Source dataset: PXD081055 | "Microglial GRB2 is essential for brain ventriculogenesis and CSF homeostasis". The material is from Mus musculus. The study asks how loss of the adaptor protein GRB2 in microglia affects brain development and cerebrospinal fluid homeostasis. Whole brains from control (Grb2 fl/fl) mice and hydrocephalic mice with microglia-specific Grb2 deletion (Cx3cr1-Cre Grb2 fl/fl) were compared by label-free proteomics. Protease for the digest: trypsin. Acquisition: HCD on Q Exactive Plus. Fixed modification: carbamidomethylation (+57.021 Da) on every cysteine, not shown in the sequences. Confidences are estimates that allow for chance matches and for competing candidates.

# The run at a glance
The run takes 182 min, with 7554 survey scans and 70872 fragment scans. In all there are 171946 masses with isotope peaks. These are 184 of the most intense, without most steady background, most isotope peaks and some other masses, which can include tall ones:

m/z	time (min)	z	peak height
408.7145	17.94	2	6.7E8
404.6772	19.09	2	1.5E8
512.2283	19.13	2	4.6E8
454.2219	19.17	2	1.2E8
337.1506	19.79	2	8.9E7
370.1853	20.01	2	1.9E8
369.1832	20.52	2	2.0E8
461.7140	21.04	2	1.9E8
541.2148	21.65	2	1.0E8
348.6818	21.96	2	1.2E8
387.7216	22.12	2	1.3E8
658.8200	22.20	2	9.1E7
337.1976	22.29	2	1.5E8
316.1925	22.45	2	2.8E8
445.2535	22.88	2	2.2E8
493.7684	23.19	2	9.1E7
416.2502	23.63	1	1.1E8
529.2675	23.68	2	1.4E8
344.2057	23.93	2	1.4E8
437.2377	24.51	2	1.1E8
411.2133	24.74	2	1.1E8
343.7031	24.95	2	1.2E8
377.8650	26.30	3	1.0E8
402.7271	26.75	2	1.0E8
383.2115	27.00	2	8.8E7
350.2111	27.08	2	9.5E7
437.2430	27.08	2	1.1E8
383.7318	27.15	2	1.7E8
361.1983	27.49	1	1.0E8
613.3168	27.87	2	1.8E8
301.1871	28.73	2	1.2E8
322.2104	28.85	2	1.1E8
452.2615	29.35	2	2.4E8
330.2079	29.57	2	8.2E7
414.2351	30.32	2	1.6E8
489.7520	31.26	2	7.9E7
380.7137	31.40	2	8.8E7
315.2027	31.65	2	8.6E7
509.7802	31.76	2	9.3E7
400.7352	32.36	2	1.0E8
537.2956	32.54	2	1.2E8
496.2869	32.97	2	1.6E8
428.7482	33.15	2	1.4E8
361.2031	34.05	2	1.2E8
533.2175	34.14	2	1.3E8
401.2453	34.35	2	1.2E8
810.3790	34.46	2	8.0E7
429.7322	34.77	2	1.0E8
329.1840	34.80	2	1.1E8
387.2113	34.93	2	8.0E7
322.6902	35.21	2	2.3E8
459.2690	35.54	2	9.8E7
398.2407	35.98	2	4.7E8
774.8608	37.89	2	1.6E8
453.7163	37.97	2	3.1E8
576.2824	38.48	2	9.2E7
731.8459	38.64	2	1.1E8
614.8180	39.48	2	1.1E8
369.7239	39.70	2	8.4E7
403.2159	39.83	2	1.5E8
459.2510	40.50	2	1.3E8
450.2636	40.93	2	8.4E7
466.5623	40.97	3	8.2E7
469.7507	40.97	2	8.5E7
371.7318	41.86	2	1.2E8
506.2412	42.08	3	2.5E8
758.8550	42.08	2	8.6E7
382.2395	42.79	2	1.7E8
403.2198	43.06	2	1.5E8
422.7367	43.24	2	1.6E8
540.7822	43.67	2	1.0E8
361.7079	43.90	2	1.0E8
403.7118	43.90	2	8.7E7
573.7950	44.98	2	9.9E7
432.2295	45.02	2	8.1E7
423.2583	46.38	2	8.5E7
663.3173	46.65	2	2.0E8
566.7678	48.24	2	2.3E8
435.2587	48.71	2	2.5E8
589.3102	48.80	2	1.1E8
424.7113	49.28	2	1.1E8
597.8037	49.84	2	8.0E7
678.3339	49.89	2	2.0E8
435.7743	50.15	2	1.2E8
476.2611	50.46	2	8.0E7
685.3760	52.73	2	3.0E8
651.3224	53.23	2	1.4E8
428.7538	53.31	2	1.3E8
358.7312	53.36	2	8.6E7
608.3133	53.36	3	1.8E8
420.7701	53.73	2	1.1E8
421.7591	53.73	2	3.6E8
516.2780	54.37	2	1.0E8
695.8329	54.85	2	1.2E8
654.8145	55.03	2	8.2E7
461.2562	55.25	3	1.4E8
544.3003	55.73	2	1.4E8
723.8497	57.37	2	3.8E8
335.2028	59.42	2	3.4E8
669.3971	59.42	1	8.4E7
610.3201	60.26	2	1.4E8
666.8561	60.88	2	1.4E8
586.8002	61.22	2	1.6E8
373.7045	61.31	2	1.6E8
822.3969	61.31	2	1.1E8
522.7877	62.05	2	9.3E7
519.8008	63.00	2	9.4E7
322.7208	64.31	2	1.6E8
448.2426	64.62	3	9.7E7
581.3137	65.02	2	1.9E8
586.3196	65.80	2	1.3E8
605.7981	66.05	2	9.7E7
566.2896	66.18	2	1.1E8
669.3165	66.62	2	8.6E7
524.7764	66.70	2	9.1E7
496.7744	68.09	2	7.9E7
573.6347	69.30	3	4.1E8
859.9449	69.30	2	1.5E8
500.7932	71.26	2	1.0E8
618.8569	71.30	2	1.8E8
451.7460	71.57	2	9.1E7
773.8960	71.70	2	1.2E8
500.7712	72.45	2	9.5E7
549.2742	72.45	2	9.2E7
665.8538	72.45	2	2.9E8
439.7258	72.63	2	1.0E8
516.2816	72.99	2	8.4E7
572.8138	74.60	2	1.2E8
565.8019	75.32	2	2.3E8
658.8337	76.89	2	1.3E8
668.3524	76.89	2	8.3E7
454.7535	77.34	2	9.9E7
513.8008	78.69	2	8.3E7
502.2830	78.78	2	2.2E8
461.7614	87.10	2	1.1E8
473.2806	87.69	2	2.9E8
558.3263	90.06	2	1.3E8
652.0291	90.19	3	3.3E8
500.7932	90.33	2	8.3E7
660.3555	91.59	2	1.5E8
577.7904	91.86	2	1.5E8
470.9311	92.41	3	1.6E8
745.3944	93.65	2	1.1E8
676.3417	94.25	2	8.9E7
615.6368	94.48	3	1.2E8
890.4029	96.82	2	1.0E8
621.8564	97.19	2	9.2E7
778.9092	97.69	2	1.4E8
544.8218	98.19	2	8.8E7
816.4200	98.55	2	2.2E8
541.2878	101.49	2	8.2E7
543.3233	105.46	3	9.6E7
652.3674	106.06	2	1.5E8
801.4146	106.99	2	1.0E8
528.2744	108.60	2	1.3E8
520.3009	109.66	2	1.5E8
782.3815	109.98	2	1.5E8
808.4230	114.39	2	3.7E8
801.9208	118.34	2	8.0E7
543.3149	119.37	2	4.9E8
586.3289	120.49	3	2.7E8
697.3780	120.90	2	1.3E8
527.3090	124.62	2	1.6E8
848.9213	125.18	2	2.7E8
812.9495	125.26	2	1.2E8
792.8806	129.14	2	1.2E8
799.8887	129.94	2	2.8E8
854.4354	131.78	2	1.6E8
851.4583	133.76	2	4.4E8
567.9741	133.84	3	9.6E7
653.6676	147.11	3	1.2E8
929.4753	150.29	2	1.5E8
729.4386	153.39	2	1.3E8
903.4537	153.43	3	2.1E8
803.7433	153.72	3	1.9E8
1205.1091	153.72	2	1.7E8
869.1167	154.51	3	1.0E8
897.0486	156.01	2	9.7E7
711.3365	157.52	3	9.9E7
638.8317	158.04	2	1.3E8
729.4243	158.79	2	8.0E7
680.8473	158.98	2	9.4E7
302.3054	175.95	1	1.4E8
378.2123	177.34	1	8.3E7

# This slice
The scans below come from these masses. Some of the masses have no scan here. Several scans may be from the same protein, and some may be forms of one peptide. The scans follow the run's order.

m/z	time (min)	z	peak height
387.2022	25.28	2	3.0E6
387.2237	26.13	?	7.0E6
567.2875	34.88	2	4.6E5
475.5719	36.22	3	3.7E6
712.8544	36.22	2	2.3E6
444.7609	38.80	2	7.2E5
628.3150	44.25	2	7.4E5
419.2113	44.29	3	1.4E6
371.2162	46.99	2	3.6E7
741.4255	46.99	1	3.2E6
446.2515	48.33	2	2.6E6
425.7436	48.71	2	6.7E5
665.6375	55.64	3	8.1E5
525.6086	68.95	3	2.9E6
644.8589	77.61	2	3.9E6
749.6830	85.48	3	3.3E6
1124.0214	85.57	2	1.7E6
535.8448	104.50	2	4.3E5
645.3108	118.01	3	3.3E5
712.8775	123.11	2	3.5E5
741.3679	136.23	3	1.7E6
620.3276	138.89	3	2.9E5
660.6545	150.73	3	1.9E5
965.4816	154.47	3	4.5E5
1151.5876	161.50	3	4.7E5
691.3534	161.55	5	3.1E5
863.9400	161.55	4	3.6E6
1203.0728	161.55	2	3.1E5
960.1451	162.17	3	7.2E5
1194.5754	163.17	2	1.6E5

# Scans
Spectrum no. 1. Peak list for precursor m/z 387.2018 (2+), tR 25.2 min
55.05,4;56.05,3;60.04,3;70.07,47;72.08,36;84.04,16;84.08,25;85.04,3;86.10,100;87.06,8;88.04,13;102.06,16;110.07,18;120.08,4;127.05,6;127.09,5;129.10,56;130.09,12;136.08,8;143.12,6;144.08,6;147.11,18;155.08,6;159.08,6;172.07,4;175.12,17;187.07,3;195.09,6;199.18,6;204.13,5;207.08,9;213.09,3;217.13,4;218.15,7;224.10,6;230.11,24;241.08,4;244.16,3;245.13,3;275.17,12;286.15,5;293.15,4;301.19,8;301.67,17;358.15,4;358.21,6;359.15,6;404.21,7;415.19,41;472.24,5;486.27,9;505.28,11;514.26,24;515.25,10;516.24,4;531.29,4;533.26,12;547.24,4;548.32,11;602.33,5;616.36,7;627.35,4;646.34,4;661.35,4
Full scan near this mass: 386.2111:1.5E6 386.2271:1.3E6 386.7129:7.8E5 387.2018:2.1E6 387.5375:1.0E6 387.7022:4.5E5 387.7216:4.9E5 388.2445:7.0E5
Annotation: 70.07: imm(P), 84.08: imm(K-NH3), 87.06: a1, 120.08: imm(F), 144.08: a2, 172.07: b2, 213.09: y2-NH3, 230.11: y2, 293.15: y5-NH3++, 301.67: y5++, 358.21: y3, 505.28: y4, 602.33: y5
Candidates:
- NGPFKPN | 0.55
- something unlisted | 0.45
Protein: S-adenosylhomocysteine hydrolase-like protein 1 (Ahcyl1, Q80SW1) (or a close relative), if the peptide is right

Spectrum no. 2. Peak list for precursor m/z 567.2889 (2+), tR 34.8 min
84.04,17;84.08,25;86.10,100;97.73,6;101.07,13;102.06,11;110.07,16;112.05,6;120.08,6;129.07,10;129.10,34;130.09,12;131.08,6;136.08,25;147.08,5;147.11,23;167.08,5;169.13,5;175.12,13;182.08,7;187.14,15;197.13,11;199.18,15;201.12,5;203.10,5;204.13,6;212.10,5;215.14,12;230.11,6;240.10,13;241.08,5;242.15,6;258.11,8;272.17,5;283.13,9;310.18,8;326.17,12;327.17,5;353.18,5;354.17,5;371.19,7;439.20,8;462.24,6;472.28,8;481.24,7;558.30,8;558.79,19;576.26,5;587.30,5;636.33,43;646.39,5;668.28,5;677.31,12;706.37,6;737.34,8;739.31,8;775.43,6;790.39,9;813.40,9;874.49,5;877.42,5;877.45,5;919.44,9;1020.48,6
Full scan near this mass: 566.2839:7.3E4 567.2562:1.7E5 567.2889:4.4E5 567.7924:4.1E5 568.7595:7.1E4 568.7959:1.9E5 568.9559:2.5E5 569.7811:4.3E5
Annotation: 84.04: imm(E-H2O), 84.08: imm(K-NH3), 86.10: imm(L/I), 101.07: imm(Q), 102.06: imm(E), 129.10: y1-H2O, 130.09: y1-NH3, 147.11: y1, 187.14: a2, 197.13: b2-H2O, 201.12: y2-NH3, 215.14: b2, 326.17: b3-H2O, 576.26: y5, 677.31: y6, 790.39: y7, 919.44: y8, 1020.48: y9
Candidates:
- LTELTDDQAK | 0.99
Protein: S-adenosylhomocysteine hydrolase-like protein 1 (Ahcyl1, Q80SW1)

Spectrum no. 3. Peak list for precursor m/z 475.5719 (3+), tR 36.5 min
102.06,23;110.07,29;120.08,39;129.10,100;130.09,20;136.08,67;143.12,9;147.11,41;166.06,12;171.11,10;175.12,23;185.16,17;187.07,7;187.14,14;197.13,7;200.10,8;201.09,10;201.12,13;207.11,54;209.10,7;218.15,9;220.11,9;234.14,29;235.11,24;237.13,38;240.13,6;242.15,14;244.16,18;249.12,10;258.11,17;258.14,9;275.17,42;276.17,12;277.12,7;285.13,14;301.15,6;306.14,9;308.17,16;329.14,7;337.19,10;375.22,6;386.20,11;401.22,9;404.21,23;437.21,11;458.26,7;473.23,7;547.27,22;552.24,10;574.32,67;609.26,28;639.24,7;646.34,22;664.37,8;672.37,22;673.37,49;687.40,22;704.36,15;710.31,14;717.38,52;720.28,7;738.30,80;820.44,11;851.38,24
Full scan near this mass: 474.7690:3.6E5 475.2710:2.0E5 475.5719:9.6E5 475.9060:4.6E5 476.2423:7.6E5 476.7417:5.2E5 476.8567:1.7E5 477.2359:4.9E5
Annotation: 102.06: imm(E), 110.07: imm(H), 129.10: y1-H2O, 130.09: y1-NH3, 147.11: y1, 201.12: y2-NH3, 218.15: y2, 237.13: b2, 258.11: internal-AEG, 275.17: y3, 308.17: b3, 329.14: internal-AEGA, 386.20: y4-H2O, 404.21: y4, 437.21: b4, 552.24: b5, 574.32: y6, 609.26: b6, 687.40: y7, 710.31: a7, 738.30: b7, 851.38: b8
Candidates:
- VHAEN(deam)GELVAEGAK | 0.99
Protein: Dihydropyrimidinase-related protein 5 (Dpysl5, Q9EQF6)

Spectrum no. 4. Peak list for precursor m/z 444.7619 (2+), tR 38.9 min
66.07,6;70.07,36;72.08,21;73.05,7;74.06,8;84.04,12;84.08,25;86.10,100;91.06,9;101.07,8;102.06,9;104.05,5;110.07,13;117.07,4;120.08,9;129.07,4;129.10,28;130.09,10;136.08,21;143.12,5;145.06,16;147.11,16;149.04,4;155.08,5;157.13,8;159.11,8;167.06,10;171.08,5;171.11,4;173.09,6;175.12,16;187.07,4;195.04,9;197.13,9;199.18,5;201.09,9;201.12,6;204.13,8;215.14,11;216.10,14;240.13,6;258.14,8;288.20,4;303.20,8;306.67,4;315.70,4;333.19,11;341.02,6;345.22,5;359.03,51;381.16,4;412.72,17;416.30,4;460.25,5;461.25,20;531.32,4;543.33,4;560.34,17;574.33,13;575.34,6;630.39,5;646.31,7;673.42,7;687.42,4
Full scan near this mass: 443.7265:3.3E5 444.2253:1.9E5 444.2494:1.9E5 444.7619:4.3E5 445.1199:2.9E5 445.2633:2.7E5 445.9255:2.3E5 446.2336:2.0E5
Annotation: 72.08: imm(V), 74.06: imm(T), 84.08: imm(K-NH3), 86.10: imm(L/I), 117.07: a2, 129.10: y1-H2O, 130.09: y1-NH3, 145.06: b2, 147.11: y1, 204.13: y2, 216.10: b3, 240.13: internal-GTV-H2O, 258.14: internal-GTV, 303.20: y3, 560.34: y6, 673.42: y7
Candidates:
- SGAIGTVVGK | 0.99
Protein: Gasdermin-E (Gsdme, Q9Z2D3)

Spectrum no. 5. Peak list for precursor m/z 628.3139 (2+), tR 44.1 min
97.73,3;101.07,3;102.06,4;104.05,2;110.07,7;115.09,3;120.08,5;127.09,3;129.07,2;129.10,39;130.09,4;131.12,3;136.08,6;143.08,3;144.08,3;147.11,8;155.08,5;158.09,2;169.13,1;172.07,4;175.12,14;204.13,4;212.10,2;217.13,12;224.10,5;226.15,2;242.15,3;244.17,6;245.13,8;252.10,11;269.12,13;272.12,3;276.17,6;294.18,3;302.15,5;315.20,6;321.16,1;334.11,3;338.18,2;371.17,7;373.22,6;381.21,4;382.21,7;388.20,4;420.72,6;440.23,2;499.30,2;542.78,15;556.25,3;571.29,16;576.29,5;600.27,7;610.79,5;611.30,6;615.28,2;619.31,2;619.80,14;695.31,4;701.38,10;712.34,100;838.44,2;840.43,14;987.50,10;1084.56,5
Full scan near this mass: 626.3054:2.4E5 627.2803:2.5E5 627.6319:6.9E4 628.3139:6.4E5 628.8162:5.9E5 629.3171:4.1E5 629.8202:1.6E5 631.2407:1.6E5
Annotation: 120.08: imm(F), 127.09: internal-GP-CO, 136.08: imm(Y), 144.08: a2, 155.08: internal-GP, 158.09: y1-NH3, 172.07: b2, 175.12: y1, 212.10: internal-PN, 217.13: internal-PF-CO, 226.15: internal-KP, 245.13: internal-PF, 252.10: b3-NH3, 269.12: b3, 276.17: internal-FK, 302.15: internal-GPF, 321.16: y2-NH3, 338.18: y2, 373.22: internal-PFK, 420.72: y6++, 542.78: y8++, 571.29: y9++, 615.28: y4, 619.31: p-H2O++, 619.80: p-NH3++, 695.31: y5-NH3, 712.34: y5, 840.43: y6, 987.50: y7, 1084.56: y8
Candidates:
- NGPFKPNYYR | 0.99
Protein: S-adenosylhomocysteine hydrolase-like protein 1 (Ahcyl1, Q80SW1) (or a close relative)
Probably mixed in: AAEFHPGLTEGK/2 at m/z 628.82, with 143.08: b2, 147.11: y1, 204.13: y2, 272.12: b3, 556.25: b5, 701.38: y7, 838.44: y8

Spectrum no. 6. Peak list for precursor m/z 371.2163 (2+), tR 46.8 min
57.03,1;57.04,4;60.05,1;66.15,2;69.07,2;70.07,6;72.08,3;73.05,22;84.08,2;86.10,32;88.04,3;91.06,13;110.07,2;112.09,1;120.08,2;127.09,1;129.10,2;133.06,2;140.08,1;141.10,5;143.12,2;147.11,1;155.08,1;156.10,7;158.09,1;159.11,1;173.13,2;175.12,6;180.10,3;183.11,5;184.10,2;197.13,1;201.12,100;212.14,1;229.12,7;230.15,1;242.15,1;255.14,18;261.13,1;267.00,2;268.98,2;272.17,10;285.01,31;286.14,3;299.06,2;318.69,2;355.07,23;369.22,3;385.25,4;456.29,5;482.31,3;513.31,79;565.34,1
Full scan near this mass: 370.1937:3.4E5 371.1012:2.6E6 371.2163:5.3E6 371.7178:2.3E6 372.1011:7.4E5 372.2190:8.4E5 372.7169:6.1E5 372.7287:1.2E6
Annotation: 70.07: imm(P), 86.10: imm(L/I), 88.04: a1, 112.09: imm(R-NH3), 158.09: y1-NH3, 175.12: y1, 201.12: a2, 229.12: b2, 242.15: internal-IGA, 255.14: y2-NH3, 272.17: y2, 286.14: b3, 385.25: y3, 456.29: y4, 513.31: y5
Candidates:
- DIGAIPR | 0.98
Protein: Dihydropyrimidinase-related protein 5 (Dpysl5, Q9EQF6)

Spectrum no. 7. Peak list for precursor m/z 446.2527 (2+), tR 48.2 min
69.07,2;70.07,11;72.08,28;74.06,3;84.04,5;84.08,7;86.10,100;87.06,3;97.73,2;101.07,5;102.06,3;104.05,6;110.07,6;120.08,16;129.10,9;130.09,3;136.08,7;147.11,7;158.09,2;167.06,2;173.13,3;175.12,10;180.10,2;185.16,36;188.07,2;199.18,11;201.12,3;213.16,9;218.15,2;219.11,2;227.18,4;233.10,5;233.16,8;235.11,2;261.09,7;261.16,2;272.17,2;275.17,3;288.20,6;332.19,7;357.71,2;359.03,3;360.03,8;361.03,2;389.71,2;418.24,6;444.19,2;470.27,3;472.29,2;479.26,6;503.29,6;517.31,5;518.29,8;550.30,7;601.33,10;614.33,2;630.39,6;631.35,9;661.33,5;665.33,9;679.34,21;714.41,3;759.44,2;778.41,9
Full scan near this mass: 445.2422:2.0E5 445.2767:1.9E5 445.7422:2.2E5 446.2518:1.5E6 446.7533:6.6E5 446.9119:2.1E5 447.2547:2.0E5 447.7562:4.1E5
Annotation: 72.08: imm(V), 84.04: imm(E-H2O), 84.08: imm(K-NH3), 86.10: imm(L/I), 102.06: imm(E), 120.08: imm(F), 129.10: y1-H2O, 130.09: y1-NH3, 147.11: y1, 185.16: a2, 201.12: y2-NH3, 213.16: b2, 218.15: y2, 219.11: internal-AF, 275.17: y3, 332.19: y4, 389.71: y8++, 479.26: y5, 550.30: y6, 661.33: y7-H2O, 679.34: y7, 778.41: y8
Candidates:
- LVEAFGGAK | 0.90
Protein: Neuronal pentraxin receptor (Nptxr, Q99J85)
Probably mixed in: MELVAATR/2 at m/z 445.74, with 175.12: y1, 261.09: b2, 418.24: y4, 517.31: y5, 630.39: y6, 759.44: y7

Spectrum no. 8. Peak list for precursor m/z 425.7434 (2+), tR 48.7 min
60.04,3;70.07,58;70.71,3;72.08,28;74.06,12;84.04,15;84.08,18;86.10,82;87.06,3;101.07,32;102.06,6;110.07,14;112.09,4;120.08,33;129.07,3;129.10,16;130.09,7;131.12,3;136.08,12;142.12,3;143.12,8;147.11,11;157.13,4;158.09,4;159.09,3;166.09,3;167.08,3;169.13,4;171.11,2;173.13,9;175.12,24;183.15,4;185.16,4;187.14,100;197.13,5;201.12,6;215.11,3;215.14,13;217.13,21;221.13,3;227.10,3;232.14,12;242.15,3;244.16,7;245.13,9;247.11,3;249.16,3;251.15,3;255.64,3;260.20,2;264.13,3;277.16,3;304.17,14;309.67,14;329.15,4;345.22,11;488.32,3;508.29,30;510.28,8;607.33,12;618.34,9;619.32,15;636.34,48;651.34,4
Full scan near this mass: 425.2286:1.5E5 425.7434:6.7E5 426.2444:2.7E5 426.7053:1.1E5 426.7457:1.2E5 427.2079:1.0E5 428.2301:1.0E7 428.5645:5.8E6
Annotation: 74.06: a1, 84.04: imm(Q-NH3), 86.10: imm(L/I), 101.07: imm(Q), 112.09: imm(R-NH3), 136.08: imm(Y), 143.12: internal-LG-CO, 158.09: y1-NH3, 171.11: internal-LG, 175.12: y1, 187.14: a2, 197.13: b2-H2O, 215.11: y2-NH3, 215.14: b2, 232.14: y2, 242.15: internal-LQ, 345.22: y3, 508.29: y4, 619.32: y5-NH3, 636.34: y5
Candidates:
- TLQYLGR | 0.99
Protein: Small ribosomal subunit protein mS25 (Mrps25, Q9D125)

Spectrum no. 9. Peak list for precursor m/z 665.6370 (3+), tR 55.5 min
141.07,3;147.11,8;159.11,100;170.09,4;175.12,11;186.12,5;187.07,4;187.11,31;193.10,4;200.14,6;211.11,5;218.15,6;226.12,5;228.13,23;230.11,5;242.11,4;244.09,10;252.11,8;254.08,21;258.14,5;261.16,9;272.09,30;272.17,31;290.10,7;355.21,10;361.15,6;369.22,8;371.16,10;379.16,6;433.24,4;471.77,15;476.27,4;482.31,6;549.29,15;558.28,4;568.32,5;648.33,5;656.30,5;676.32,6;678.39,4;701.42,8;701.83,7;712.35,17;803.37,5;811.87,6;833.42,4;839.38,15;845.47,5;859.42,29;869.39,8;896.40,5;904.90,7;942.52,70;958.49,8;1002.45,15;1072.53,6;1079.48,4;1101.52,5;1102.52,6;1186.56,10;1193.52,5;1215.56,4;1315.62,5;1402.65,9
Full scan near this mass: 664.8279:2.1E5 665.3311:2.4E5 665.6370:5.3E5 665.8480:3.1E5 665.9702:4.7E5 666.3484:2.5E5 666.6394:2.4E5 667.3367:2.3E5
Annotation: 147.11: y1, 159.11: a2, 187.07: internal-AD, 187.11: b2, 200.14: y2-H2O, 218.15: y2, 244.09: internal-EN, 258.14: b3, 355.21: y3, 549.29: y5, 701.83: y12++, 712.35: y6, 811.87: y14++, 859.42: y7, 869.39: y15++, 896.40: y16-NH3++, 904.90: y16++, 958.49: y8, 1072.53: y9, 1186.56: y10, 1315.62: y11, 1402.65: y12
Candidates:
- SVADGYSENNVFYGHHAK | 0.99
Protein: WD repeat-containing protein 1 (Wdr1, O88342)

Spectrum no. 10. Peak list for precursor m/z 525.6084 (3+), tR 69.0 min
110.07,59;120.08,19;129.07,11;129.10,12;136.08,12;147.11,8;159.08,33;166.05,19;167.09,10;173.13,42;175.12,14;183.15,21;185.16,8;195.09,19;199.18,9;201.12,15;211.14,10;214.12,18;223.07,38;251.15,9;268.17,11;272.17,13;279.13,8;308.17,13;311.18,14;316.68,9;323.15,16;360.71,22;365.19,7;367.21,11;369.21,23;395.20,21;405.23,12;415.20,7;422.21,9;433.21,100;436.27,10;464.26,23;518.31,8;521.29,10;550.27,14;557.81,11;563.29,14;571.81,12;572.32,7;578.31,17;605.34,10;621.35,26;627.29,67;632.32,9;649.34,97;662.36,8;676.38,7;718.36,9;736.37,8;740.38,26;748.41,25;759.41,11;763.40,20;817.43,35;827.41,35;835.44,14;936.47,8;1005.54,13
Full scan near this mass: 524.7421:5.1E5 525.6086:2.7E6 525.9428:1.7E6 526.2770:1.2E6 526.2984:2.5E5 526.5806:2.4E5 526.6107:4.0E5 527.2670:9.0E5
Annotation: 110.07: imm(H), 167.09: a2, 175.12: y1, 195.09: b2, 308.17: b3, 422.21: b9++, 521.29: b6, 563.29: y9++, 759.41: y13++
Candidates:
- GHLAAAANHRWSQR | 0.15
- VKM(ox)VFVDPSFPHR | 0.10
- something unlisted | 0.75
The evidence is split between these peptides.

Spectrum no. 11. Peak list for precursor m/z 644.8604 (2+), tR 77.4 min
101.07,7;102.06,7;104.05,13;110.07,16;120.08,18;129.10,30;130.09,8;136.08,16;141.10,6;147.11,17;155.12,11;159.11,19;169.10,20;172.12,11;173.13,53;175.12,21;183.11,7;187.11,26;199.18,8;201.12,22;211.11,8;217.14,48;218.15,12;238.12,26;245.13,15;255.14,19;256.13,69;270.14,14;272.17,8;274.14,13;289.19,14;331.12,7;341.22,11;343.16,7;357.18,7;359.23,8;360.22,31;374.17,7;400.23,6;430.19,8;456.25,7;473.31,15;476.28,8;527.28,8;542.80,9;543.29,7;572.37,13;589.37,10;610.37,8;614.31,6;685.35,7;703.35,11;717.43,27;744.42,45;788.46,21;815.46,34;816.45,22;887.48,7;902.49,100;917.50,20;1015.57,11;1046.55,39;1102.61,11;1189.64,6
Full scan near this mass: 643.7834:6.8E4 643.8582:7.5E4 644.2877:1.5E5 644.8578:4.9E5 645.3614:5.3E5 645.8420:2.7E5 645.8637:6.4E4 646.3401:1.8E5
Annotation: 129.10: y1-H2O, 130.09: y1-NH3, 147.11: y1, 159.11: a2, 169.10: b2-H2O, 187.11: b2, 201.12: y2-NH3, 218.15: y2, 256.13: b3-H2O, 274.14: b3, 289.19: y3, 331.12: internal-SAGD, 343.16: internal-AGDV, 360.22: y4, 456.25: b5-H2O, 473.31: y5, 527.28: b6-H2O, 542.80: y12-H2O++, 543.29: y12-NH3++, 572.37: y6, 744.42: y8, 815.46: y9, 902.49: y10, 1015.57: y11, 1102.61: y12, 1189.64: y13
Candidates:
- VSSISAGDVIAAAK | 0.99
Protein: Dihydropyrimidinase-related protein 5 (Dpysl5, Q9EQF6)

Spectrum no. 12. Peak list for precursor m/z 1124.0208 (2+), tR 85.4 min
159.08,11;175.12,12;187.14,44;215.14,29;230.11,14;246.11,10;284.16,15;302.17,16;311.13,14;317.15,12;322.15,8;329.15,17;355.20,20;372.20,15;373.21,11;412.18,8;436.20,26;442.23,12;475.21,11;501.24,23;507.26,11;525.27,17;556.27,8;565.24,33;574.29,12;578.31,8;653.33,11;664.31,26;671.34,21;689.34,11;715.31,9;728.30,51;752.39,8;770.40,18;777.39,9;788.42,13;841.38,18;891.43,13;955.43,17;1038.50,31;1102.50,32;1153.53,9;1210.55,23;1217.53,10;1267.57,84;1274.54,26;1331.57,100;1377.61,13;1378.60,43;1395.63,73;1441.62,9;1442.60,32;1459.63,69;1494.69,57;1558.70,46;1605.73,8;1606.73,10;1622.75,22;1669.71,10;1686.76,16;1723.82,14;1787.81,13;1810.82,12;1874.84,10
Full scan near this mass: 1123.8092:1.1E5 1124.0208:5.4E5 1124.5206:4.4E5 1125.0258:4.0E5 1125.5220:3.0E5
Annotation: 159.08: internal-SA, 175.12: y1, 187.14: a2, 215.14: b2, 230.11: internal-TQ, 246.11: internal-SAS, 284.16: b3-H2O, 302.17: b3, 317.15: internal-STQ, 322.15: y2, 355.20: b4-H2O, 372.20: y3-CH4SO, 373.21: b4, 436.20: y3, 442.23: b5-H2O, 501.24: y4-CH4SO, 565.24: y4, 664.31: y5-CH4SO, 671.34: b7-H2O, 689.34: b7, 728.30: y5, 770.40: b8-H2O, 777.39: y6-CH4SO, 788.42: b8, 841.38: y6, 891.43: y7-CH4SO, 955.43: y7, 1038.50: y8-CH4SO, 1102.50: y8, 1153.53: y9-CH4SO, 1210.55: y10-CH4SO, 1217.53: y9, 1267.57: y11-CH4SO, 1274.54: y10, 1331.57: y11, 1395.63: y12-CH4SO, 1441.62: y12-H2O, 1442.60: y12-NH3, 1459.63: y12, 1494.69: y13-CH4SO, 1558.70: y13, 1622.75: y14-CH4SO, 1669.71: y14-NH3, 1686.76: y14, 1787.81: y15, 1874.84: y16
Candidates:
- TISASTQVQGGDFNLYENM(ox)R | 0.99
Protein: Dihydropyrimidinase-related protein 5 (Dpysl5, Q9EQF6)

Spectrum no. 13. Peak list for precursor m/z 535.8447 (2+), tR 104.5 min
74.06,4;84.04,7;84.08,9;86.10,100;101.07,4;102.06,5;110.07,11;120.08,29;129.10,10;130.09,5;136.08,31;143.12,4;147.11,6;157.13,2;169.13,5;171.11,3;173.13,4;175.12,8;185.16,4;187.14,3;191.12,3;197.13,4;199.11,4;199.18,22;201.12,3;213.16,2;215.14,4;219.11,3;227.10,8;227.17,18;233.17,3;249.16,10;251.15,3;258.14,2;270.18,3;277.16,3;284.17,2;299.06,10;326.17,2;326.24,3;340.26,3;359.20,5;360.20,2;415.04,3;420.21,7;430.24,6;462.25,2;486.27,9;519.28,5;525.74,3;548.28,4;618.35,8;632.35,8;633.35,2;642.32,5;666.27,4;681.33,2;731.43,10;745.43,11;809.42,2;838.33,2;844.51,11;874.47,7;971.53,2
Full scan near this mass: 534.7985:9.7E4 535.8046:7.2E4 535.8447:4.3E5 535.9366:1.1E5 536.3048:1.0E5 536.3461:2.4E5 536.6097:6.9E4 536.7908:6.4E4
Annotation: 84.08: imm(K-NH3), 86.10: imm(L/I), 129.10: y1-H2O, 130.09: y1-NH3, 147.11: y1, 199.18: a2, 227.17: b2, 258.14: internal-VSA, 326.24: internal-ILV, 340.26: b3, 420.21: y4, 519.28: y5, 618.35: y6, 731.43: y7, 844.51: y8
Candidates:
- ILILVVSADK | 0.99
Protein: Diphosphomevalonate decarboxylase (Mvd, Q99JF5)

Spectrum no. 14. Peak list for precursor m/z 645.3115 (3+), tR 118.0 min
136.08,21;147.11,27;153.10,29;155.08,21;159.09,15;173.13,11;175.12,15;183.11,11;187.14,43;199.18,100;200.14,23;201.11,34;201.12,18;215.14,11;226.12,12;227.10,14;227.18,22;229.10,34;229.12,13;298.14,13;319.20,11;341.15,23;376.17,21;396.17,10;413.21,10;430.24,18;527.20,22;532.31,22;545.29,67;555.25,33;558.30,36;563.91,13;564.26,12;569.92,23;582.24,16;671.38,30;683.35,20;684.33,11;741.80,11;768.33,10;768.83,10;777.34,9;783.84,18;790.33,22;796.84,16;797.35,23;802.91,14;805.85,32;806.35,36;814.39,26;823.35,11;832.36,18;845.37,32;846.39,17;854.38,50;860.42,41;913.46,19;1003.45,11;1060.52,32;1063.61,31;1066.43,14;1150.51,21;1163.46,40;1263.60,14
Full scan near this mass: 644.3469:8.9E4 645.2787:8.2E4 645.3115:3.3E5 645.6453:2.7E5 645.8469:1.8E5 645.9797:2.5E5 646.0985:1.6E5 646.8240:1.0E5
Annotation: 147.11: y1, 159.09: imm(W), 199.18: a2, 226.12: internal-PGA, 227.18: b2, 298.14: internal-PEA, 319.20: y3, 341.15: internal-PGAD, 545.29: y5, 569.92: y16+++, 768.33: y14-H2O++, 768.83: y14-NH3++, 777.34: y14++, 796.84: y15-H2O++, 797.35: y15-H2O++ isotope, 805.85: y15++, 806.35: y15++ isotope, 845.37: y16-H2O++, 854.38: y16++
Candidates:
- IIPGADADVVVWDPEATK and a calcium ion in place of two protons (+37.947 Da), position not fixed by the fragments | 0.40
- something unlisted | 0.60
Protein: Dihydropyrimidinase-related protein 5 (Dpysl5, Q9EQF6), if the peptide is right

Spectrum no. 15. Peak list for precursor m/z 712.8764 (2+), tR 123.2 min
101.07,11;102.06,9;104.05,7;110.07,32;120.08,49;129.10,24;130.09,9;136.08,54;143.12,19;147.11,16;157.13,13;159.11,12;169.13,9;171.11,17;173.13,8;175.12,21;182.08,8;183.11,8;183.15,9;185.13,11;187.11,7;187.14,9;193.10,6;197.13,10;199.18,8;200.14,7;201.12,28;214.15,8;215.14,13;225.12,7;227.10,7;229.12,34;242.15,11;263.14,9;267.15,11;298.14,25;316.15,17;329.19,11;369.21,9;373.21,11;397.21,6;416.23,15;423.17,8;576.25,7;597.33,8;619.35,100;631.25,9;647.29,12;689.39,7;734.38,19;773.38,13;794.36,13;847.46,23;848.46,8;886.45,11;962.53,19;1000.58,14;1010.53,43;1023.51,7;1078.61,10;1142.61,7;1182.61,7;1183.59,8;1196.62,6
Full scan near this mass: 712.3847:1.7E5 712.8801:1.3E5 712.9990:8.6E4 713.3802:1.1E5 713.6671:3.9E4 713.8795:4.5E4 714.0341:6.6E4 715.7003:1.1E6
Annotation: 136.08: imm(Y), 175.12: y1, 201.12: a2, 229.12: b2, 298.14: b3-H2O, 316.15: b3, 397.21: b4-H2O, 619.35: y5, 734.38: y6, 847.46: y7, 1010.53: y8
Candidates:
- LDSVYLDPLAYR | 0.99
Protein: Gasdermin-E (Gsdme, Q9Z2D3)

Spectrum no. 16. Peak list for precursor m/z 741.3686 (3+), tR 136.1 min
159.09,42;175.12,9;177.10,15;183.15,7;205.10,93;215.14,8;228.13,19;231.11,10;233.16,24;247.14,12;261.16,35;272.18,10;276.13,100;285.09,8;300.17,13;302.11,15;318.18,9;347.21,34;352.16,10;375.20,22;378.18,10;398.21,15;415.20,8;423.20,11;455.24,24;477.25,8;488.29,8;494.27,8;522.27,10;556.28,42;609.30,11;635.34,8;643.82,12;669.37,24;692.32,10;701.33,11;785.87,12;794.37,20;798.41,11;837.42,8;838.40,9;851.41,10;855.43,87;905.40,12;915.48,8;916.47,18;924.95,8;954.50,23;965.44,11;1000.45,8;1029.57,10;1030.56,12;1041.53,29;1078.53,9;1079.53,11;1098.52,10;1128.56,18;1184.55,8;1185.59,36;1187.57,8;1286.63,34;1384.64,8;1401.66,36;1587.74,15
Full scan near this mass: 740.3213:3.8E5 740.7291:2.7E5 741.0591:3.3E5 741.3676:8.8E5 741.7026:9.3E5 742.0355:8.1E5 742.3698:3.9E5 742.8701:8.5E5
Annotation: 159.09: imm(W), 177.10: a2, 205.10: b2, 215.14: internal-IT, 228.13: internal-GAV, 247.14: internal-VF, 261.16: y2, 272.18: internal-LW-CO, 276.13: b3, 300.17: internal-LW, 302.11: internal-WD, 318.18: internal-AVF, 347.21: a4, 375.20: b4, 398.21: y3, 415.20: internal-LWD, 455.24: y4, 494.27: a5, 522.27: b5, 556.28: y5, 643.82: y13++, 669.37: y6, 692.32: y14-H2O++, 701.33: y14++, 785.87: y15-NH3++, 794.37: y15++, 798.41: y7, 837.42: y8-H2O, 838.40: y8-NH3, 855.43: y8, 954.50: y9, 1041.53: y10, 1128.56: y11, 1185.59: y12, 1286.63: y13, 1384.64: y14-NH3, 1401.66: y14, 1587.74: y15
Candidates:
- FGAVFLWDTGSSVGEITGHNK | 0.99
Protein: WD repeat-containing protein 1 (Wdr1, O88342)

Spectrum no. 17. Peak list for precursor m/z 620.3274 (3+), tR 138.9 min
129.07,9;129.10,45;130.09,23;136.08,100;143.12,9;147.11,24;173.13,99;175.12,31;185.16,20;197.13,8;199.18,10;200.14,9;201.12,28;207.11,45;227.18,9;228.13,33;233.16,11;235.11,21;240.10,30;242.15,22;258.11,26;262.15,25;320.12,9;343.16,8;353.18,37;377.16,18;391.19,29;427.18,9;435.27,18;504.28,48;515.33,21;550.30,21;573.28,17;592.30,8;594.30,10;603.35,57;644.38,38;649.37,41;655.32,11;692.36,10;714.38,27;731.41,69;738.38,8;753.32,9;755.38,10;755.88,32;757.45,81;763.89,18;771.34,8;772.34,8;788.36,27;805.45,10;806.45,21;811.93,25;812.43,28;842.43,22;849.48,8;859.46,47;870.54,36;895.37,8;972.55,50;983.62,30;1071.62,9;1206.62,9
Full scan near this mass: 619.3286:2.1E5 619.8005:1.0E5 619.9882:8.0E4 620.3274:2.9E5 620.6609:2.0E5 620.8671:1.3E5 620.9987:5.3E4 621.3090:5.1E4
Annotation: 173.13: a2, 175.12: y1, 201.12: b2, 343.16: internal-DNL, 391.19: y3, 504.28: y4, 603.35: y5, 714.38: y6-NH3, 731.41: y6, 771.34: b7-NH3, 788.36: b7, 842.43: y7-NH3, 859.46: y7, 972.55: y8, 1071.62: y9
Candidates:
- TVNMDNLVLQQVLESR | 0.99
Protein: Gasdermin-E (Gsdme, Q9Z2D3)
Probably mixed in: EQLILEGLLGR/2 at m/z 620.87, with 258.11: b2, 515.33: y5, 644.38: y6, 757.45: y7, 870.54: y8, 983.62: y9

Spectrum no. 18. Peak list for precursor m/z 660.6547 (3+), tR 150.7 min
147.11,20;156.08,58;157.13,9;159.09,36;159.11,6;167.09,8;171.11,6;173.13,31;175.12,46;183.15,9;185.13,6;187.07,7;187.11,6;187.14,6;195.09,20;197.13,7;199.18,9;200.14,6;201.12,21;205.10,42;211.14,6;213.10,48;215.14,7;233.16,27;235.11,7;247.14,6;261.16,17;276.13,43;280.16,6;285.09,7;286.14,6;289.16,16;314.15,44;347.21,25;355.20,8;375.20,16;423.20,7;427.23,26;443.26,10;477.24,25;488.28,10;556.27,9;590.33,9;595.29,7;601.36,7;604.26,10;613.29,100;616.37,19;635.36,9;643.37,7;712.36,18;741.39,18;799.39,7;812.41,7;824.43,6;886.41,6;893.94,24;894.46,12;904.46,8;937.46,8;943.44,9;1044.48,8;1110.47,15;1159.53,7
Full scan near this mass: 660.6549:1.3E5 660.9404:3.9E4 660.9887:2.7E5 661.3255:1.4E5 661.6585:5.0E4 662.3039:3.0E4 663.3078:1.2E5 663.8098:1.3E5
Relative to scan 16, the neutral mass is about 242.14 Da lighter. Recurring here: that scan's b2, b3 and b4. Shifted by that mass: scan 16's y3 to 156.08 (y1 here), y4 to 213.10 (y2 here), y5 to 314.15 (y3 here), y6 to 427.23 (y4 here), y7 to 556.27 (y5 here).
Annotation: 156.08: y1, 159.09: imm(W), 159.11: internal-SV-CO, 171.11: internal-AV, 187.07: internal-GE, 187.11: internal-SV, 187.14: internal-IT-CO, 195.09: y2-H2O, 197.13: internal-IT-H2O, 205.10: b2, 213.10: y2, 215.14: internal-IT, 233.16: internal-FL-CO, 247.14: internal-VF, 261.16: internal-FL, 276.13: b3, 286.14: internal-VGE, 314.15: y3, 347.21: a4, 375.20: b4, 427.23: y4, 556.27: y5, 595.29: y6-H2O, 613.29: y6, 635.36: b6, 712.36: y7, 799.39: y8, 886.41: y9, 943.44: y10, 1044.48: y11, 1159.53: y12
Candidates:
- FGAVFLWDTGSSVGEITGH | 0.99
Protein: WD repeat-containing protein 1 (Wdr1, O88342)

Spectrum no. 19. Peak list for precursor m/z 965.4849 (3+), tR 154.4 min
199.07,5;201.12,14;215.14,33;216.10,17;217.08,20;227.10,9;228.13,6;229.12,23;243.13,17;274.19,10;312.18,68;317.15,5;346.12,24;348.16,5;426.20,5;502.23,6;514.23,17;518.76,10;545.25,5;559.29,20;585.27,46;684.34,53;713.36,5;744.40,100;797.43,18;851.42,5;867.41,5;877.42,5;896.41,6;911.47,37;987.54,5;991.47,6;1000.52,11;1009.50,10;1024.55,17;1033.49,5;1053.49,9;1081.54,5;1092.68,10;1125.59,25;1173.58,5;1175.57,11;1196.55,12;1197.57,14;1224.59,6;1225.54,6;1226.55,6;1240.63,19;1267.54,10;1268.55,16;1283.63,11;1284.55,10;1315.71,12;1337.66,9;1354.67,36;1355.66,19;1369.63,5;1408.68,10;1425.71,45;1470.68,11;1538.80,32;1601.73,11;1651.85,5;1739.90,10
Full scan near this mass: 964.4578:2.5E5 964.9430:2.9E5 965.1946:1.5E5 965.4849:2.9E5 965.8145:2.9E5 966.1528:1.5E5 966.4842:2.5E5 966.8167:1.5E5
Annotation: 199.07: internal-DT-H2O, 201.12: a2, 215.14: internal-TL, 216.10: internal-TN, 217.08: internal-DT, 228.13: internal-LN, 229.12: b2, 312.18: y2, 317.15: internal-TNT, 348.16: internal-LM(ox)S, 426.20: b4-H2O, 514.23: y4, 545.25: b5, 585.27: y5, 684.34: y6, 713.36: y13++, 797.43: y7, 896.41: b8, 911.47: y8, 991.47: b9-H2O, 1009.50: b9, 1024.55: y9, 1081.54: y19++, 1125.59: y10, 1175.57: y21++, 1225.54: b11-H2O, 1240.63: y11, 1337.66: y12-NH3, 1354.67: y12, 1408.68: y13-NH3, 1425.71: y13, 1538.80: y14, 1651.85: y15
Candidates:
- LDTNTSTYLM(ox)SLLANDTLNIVASDHR | 0.90
Protein: Dihydropyrimidinase-related protein 5 (Dpysl5, Q9EQF6)

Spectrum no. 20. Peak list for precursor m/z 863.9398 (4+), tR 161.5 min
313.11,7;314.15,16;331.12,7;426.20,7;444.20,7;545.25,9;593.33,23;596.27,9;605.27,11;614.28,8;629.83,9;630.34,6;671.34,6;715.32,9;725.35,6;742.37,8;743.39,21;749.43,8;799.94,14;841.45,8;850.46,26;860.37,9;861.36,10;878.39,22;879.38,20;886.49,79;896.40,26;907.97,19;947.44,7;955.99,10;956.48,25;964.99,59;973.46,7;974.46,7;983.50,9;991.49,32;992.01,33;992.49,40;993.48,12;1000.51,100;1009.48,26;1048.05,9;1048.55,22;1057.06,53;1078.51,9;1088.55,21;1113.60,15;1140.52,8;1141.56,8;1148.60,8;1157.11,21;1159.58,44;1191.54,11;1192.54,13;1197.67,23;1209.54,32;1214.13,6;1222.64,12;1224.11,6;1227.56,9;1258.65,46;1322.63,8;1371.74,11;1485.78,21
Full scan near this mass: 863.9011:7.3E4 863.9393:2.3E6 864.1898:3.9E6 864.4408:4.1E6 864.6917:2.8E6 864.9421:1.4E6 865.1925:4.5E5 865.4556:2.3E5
Relative to scan 19, this peptide measures about 558.30 Da heavier. Recurring here: scan 19's b5, b8 and b9.
Annotation: 313.11: internal-DTN-H2O, 331.12: internal-DTN, 426.20: b4-H2O, 545.25: b5, 593.33: y5, 614.28: b6-H2O, 629.83: y11++, 715.32: b7-H2O, 743.39: y13++, 749.43: y6, 799.94: y14++, 841.45: y15-H2O++, 850.46: y15++, 878.39: b8-H2O, 879.38: b8-NH3, 886.49: y7, 896.40: b8, 907.97: y16++, 955.99: y17-H2O++, 956.48: y17-NH3++, 964.99: y17++, 983.50: y8-H2O, 992.01: y18-NH3++, 1000.51: y18++, 1009.48: b9, 1048.05: y19-H2O++, 1048.55: y19-NH3++, 1057.06: y19++, 1088.55: y9, 1113.60: y20++, 1140.52: b10, 1141.56: y10-H2O, 1148.60: y21-NH3++, 1157.11: y21++, 1159.58: y10, 1209.54: b11-H2O, 1222.64: y22++, 1227.56: b11, 1258.65: y11, 1322.63: b12-H2O, 1371.74: y12, 1485.78: y13
Candidates:
- LDTNTSTYLMSLLANDTLNIVASDHRPFTTK | 0.99
Protein: Dihydropyrimidinase-related protein 5 (Dpysl5, Q9EQF6)

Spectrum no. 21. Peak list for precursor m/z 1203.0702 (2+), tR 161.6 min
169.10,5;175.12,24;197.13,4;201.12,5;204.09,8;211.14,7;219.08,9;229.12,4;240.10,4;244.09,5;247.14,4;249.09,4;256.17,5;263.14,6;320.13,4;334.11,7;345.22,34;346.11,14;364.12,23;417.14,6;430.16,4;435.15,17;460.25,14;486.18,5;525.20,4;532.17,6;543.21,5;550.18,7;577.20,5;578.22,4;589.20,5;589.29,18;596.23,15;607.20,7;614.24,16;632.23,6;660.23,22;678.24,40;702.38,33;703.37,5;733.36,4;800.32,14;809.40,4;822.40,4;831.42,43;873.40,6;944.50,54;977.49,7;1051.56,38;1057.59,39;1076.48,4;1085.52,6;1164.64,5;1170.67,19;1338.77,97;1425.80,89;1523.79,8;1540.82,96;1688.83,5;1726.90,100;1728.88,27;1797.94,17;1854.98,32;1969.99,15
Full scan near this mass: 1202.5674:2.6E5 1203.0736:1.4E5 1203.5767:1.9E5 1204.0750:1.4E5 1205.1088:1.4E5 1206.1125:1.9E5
Annotation: 169.10: internal-PA, 175.12: y1, 219.08: internal-M(ox)A, 244.09: internal-ADG, 249.09: internal-TM(ox), 320.13: internal-TM(ox)A, 334.11: internal-M(ox)AD, 345.22: y3, 346.11: b3-H2O, 364.12: b3, 417.14: b4-H2O, 435.15: b4, 460.25: y4, 486.18: b5-CH4SO, 532.17: b5-H2O, 543.21: b6-CH4SO, 550.18: b5, 589.29: y5, 607.20: b6, 614.24: b7-CH4SO, 660.23: b7-H2O, 678.24: b7, 702.38: y6, 800.32: b8-CH4SO, 831.42: y7, 944.50: y8, 1057.59: y9, 1085.52: y20-H2O++, 1170.67: y10, 1338.77: y12, 1425.80: y13, 1523.79: y14-NH3, 1540.82: y14, 1726.90: y15, 1797.94: y16, 1969.99: y18
Candidates:
- DTM(ox)ADGAWDSPALLLELEDAVR selected as M+1 | 0.99
Protein: Neuronal pentraxin receptor (Nptxr, Q99J85)

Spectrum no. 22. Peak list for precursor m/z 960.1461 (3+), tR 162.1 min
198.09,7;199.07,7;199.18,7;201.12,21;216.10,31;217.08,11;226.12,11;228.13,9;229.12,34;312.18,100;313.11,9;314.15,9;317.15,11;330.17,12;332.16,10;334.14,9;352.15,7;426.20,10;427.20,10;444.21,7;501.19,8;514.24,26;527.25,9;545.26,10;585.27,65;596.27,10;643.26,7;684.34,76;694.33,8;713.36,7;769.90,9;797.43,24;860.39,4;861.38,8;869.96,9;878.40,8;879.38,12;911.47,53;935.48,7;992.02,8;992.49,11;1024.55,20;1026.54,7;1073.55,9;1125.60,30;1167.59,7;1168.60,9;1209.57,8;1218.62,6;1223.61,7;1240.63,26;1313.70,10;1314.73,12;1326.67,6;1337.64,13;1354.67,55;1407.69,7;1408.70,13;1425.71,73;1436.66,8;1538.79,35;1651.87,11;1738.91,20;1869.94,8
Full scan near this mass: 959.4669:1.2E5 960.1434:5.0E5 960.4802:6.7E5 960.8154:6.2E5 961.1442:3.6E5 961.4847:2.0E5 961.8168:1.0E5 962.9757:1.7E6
Against scan 19, the neutral mass is about 16.02 Da lighter. The peaks in common include that scan's y9, y10, y11, y12, y13, y13++, y14 and y15. Moved by the same mass, divided by the ion's charge: that scan's y19++ to 1073.55, y21++ to 1167.59.
Annotation: 198.09: internal-TN-H2O, 199.07: internal-DT-H2O, 201.12: a2, 216.10: internal-TN, 217.08: internal-DT, 228.13: internal-LN, 229.12: b2, 312.18: y2, 314.15: internal-LMS-H2O, 317.15: internal-TNT, 330.17: b3, 332.16: internal-LMS, 334.14: internal-STY-H2O, 352.15: internal-STY, 426.20: b4-H2O, 427.20: y3, 444.21: b4, 514.24: y4, 527.25: b5-H2O, 545.26: b5, 585.27: y5, 684.34: y6, 713.36: y13++, 769.90: y14++, 797.43: y7, 869.96: y16++, 878.40: b8-H2O, 911.47: y8, 935.48: y17++, 992.02: y18++, 1024.55: y9, 1073.55: y19++, 1125.60: y10, 1167.59: y21++, 1223.61: y11-NH3, 1240.63: y11, 1337.64: y12-NH3, 1354.67: y12, 1407.69: y13-H2O, 1425.71: y13, 1538.79: y14, 1651.87: y15, 1738.91: y16, 1869.94: y17
Candidates:
- LDTNTSTYLMSLLANDTLNIVASDHR | 0.99
Protein: Dihydropyrimidinase-related protein 5 (Dpysl5, Q9EQF6)

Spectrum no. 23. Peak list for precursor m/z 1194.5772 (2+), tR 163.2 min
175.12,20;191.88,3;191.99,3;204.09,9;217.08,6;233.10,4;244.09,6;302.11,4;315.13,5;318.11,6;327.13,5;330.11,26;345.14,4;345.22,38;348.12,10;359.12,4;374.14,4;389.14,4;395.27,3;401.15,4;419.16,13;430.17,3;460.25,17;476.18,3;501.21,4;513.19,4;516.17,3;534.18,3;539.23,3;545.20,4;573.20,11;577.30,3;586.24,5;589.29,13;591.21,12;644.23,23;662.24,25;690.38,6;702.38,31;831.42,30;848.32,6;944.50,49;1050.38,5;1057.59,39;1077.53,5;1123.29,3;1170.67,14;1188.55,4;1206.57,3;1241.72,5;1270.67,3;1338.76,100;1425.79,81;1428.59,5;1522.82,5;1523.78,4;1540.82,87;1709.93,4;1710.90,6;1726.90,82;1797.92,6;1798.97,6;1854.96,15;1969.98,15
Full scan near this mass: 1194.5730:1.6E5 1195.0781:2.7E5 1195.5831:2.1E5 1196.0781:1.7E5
Annotation: 175.12: y1, 217.08: b2, 233.10: internal-TM, 244.09: internal-ADG, 302.11: internal-WD, 315.13: internal-ADGA, 318.11: internal-MAD, 330.11: b3-H2O, 345.22: y3, 348.12: b3, 389.14: internal-WDS, 395.27: internal-PALL, 401.15: b4-H2O, 419.16: b4, 460.25: y4, 516.17: b5-H2O, 534.18: b5, 573.20: b6-H2O, 589.29: y5, 591.21: b6, 644.23: b7-H2O, 662.24: b7, 702.38: y6, 831.42: y7, 848.32: b8, 944.50: y8, 1050.38: b10, 1057.59: y9, 1077.53: y20-H2O++, 1170.67: y10, 1241.72: y11, 1338.76: y12, 1425.79: y13, 1522.82: y14-H2O, 1523.78: y14-NH3, 1540.82: y14, 1726.90: y15, 1797.92: y16, 1854.96: y17, 1969.98: y18
Candidates:
- DTMADGAWDSPALLLELEDAVR | 0.99
Protein: Neuronal pentraxin receptor (Nptxr, Q99J85)

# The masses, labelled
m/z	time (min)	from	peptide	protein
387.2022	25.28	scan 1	NGPFKPN (uncertain)	Ahcyl1 (or a close relative), if the peptide is right
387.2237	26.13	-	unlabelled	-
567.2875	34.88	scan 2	LTELTDDQAK	Ahcyl1
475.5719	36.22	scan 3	VHAEN(deam)GELVAEGAK	Dpysl5
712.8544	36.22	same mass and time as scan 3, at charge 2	VHAEN(deam)GELVAEGAK	Dpysl5
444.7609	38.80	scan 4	SGAIGTVVGK	Gsdme
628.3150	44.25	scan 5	NGPFKPNYYR	Ahcyl1 (or a close relative)
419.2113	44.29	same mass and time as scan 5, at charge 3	NGPFKPNYYR	Ahcyl1 (or a close relative)
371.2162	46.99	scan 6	DIGAIPR	Dpysl5
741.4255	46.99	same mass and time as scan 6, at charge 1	DIGAIPR	Dpysl5
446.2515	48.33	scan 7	LVEAFGGAK	Nptxr
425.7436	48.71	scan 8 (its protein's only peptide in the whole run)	TLQYLGR	Mrps25 (rests on one peptide)
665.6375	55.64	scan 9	SVADGYSENNVFYGHHAK	Wdr1
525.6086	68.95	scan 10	GHLAAAANHRWSQR (only a guess)	-
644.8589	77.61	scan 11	VSSISAGDVIAAAK	Dpysl5
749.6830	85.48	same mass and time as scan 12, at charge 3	TISASTQVQGGDFNLYENM(ox)R	Dpysl5
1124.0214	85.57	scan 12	TISASTQVQGGDFNLYENM(ox)R	Dpysl5
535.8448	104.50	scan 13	ILILVVSADK	Mvd
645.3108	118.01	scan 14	IIPGADADVVVWDPEATK with a calcium ion in place of two protons (+37.947 Da) (unlocalised) (only a guess)	Dpysl5, if the peptide is right
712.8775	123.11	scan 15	LDSVYLDPLAYR	Gsdme
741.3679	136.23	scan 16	FGAVFLWDTGSSVGEITGHNK	Wdr1
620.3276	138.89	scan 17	TVNMDNLVLQQVLESR	Gsdme
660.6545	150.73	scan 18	FGAVFLWDTGSSVGEITGH	Wdr1
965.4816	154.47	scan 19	LDTNTSTYLM(ox)SLLANDTLNIVASDHR	Dpysl5
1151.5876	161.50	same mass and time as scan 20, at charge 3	LDTNTSTYLMSLLANDTLNIVASDHRPFTTK	Dpysl5
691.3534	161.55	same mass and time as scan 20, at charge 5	LDTNTSTYLMSLLANDTLNIVASDHRPFTTK	Dpysl5
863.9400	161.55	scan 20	LDTNTSTYLMSLLANDTLNIVASDHRPFTTK	Dpysl5
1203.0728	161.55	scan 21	DTM(ox)ADGAWDSPALLLELEDAVR selected as M+1	Nptxr
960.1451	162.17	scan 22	LDTNTSTYLMSLLANDTLNIVASDHR	Dpysl5
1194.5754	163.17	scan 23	DTMADGAWDSPALLLELEDAVR	Nptxr

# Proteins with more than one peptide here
- Scans 2 and 5: 2 peptides of S-adenosylhomocysteine hydrolase-like protein 1 (Ahcyl1, Q80SW1). These scans cover residues 504-513 and 520-529 of its 530 residues. 1 of the peptides could also come from a close relative. Scan 1 may belong here too.
- Scans 3, 6, 11, 12, 19, 20 and 22: 6 peptides of Dihydropyrimidinase-related protein 5 (Dpysl5, Q9EQF6). These scans cover residues 183-203, 248-261, 302-332 and 412-431 of its 564 residues. Scan 14 may belong here too.
- Scans 4, 15 and 17: 3 peptides of Gasdermin-E (Gsdme, Q9Z2D3). These scans cover residues 89-98, 136-151 and 250-261 of its 512 residues.
- Scans 7, 21 and 23: 2 peptides of Neuronal pentraxin receptor (Nptxr, Q99J85). These scans cover residues 172-193 and 472-480 of its 493 residues.
- Scans 9, 16 and 18: 3 peptides of WD repeat-containing protein 1 (Wdr1, O88342). These scans cover residues 127-147 and 517-534 of its 606 residues.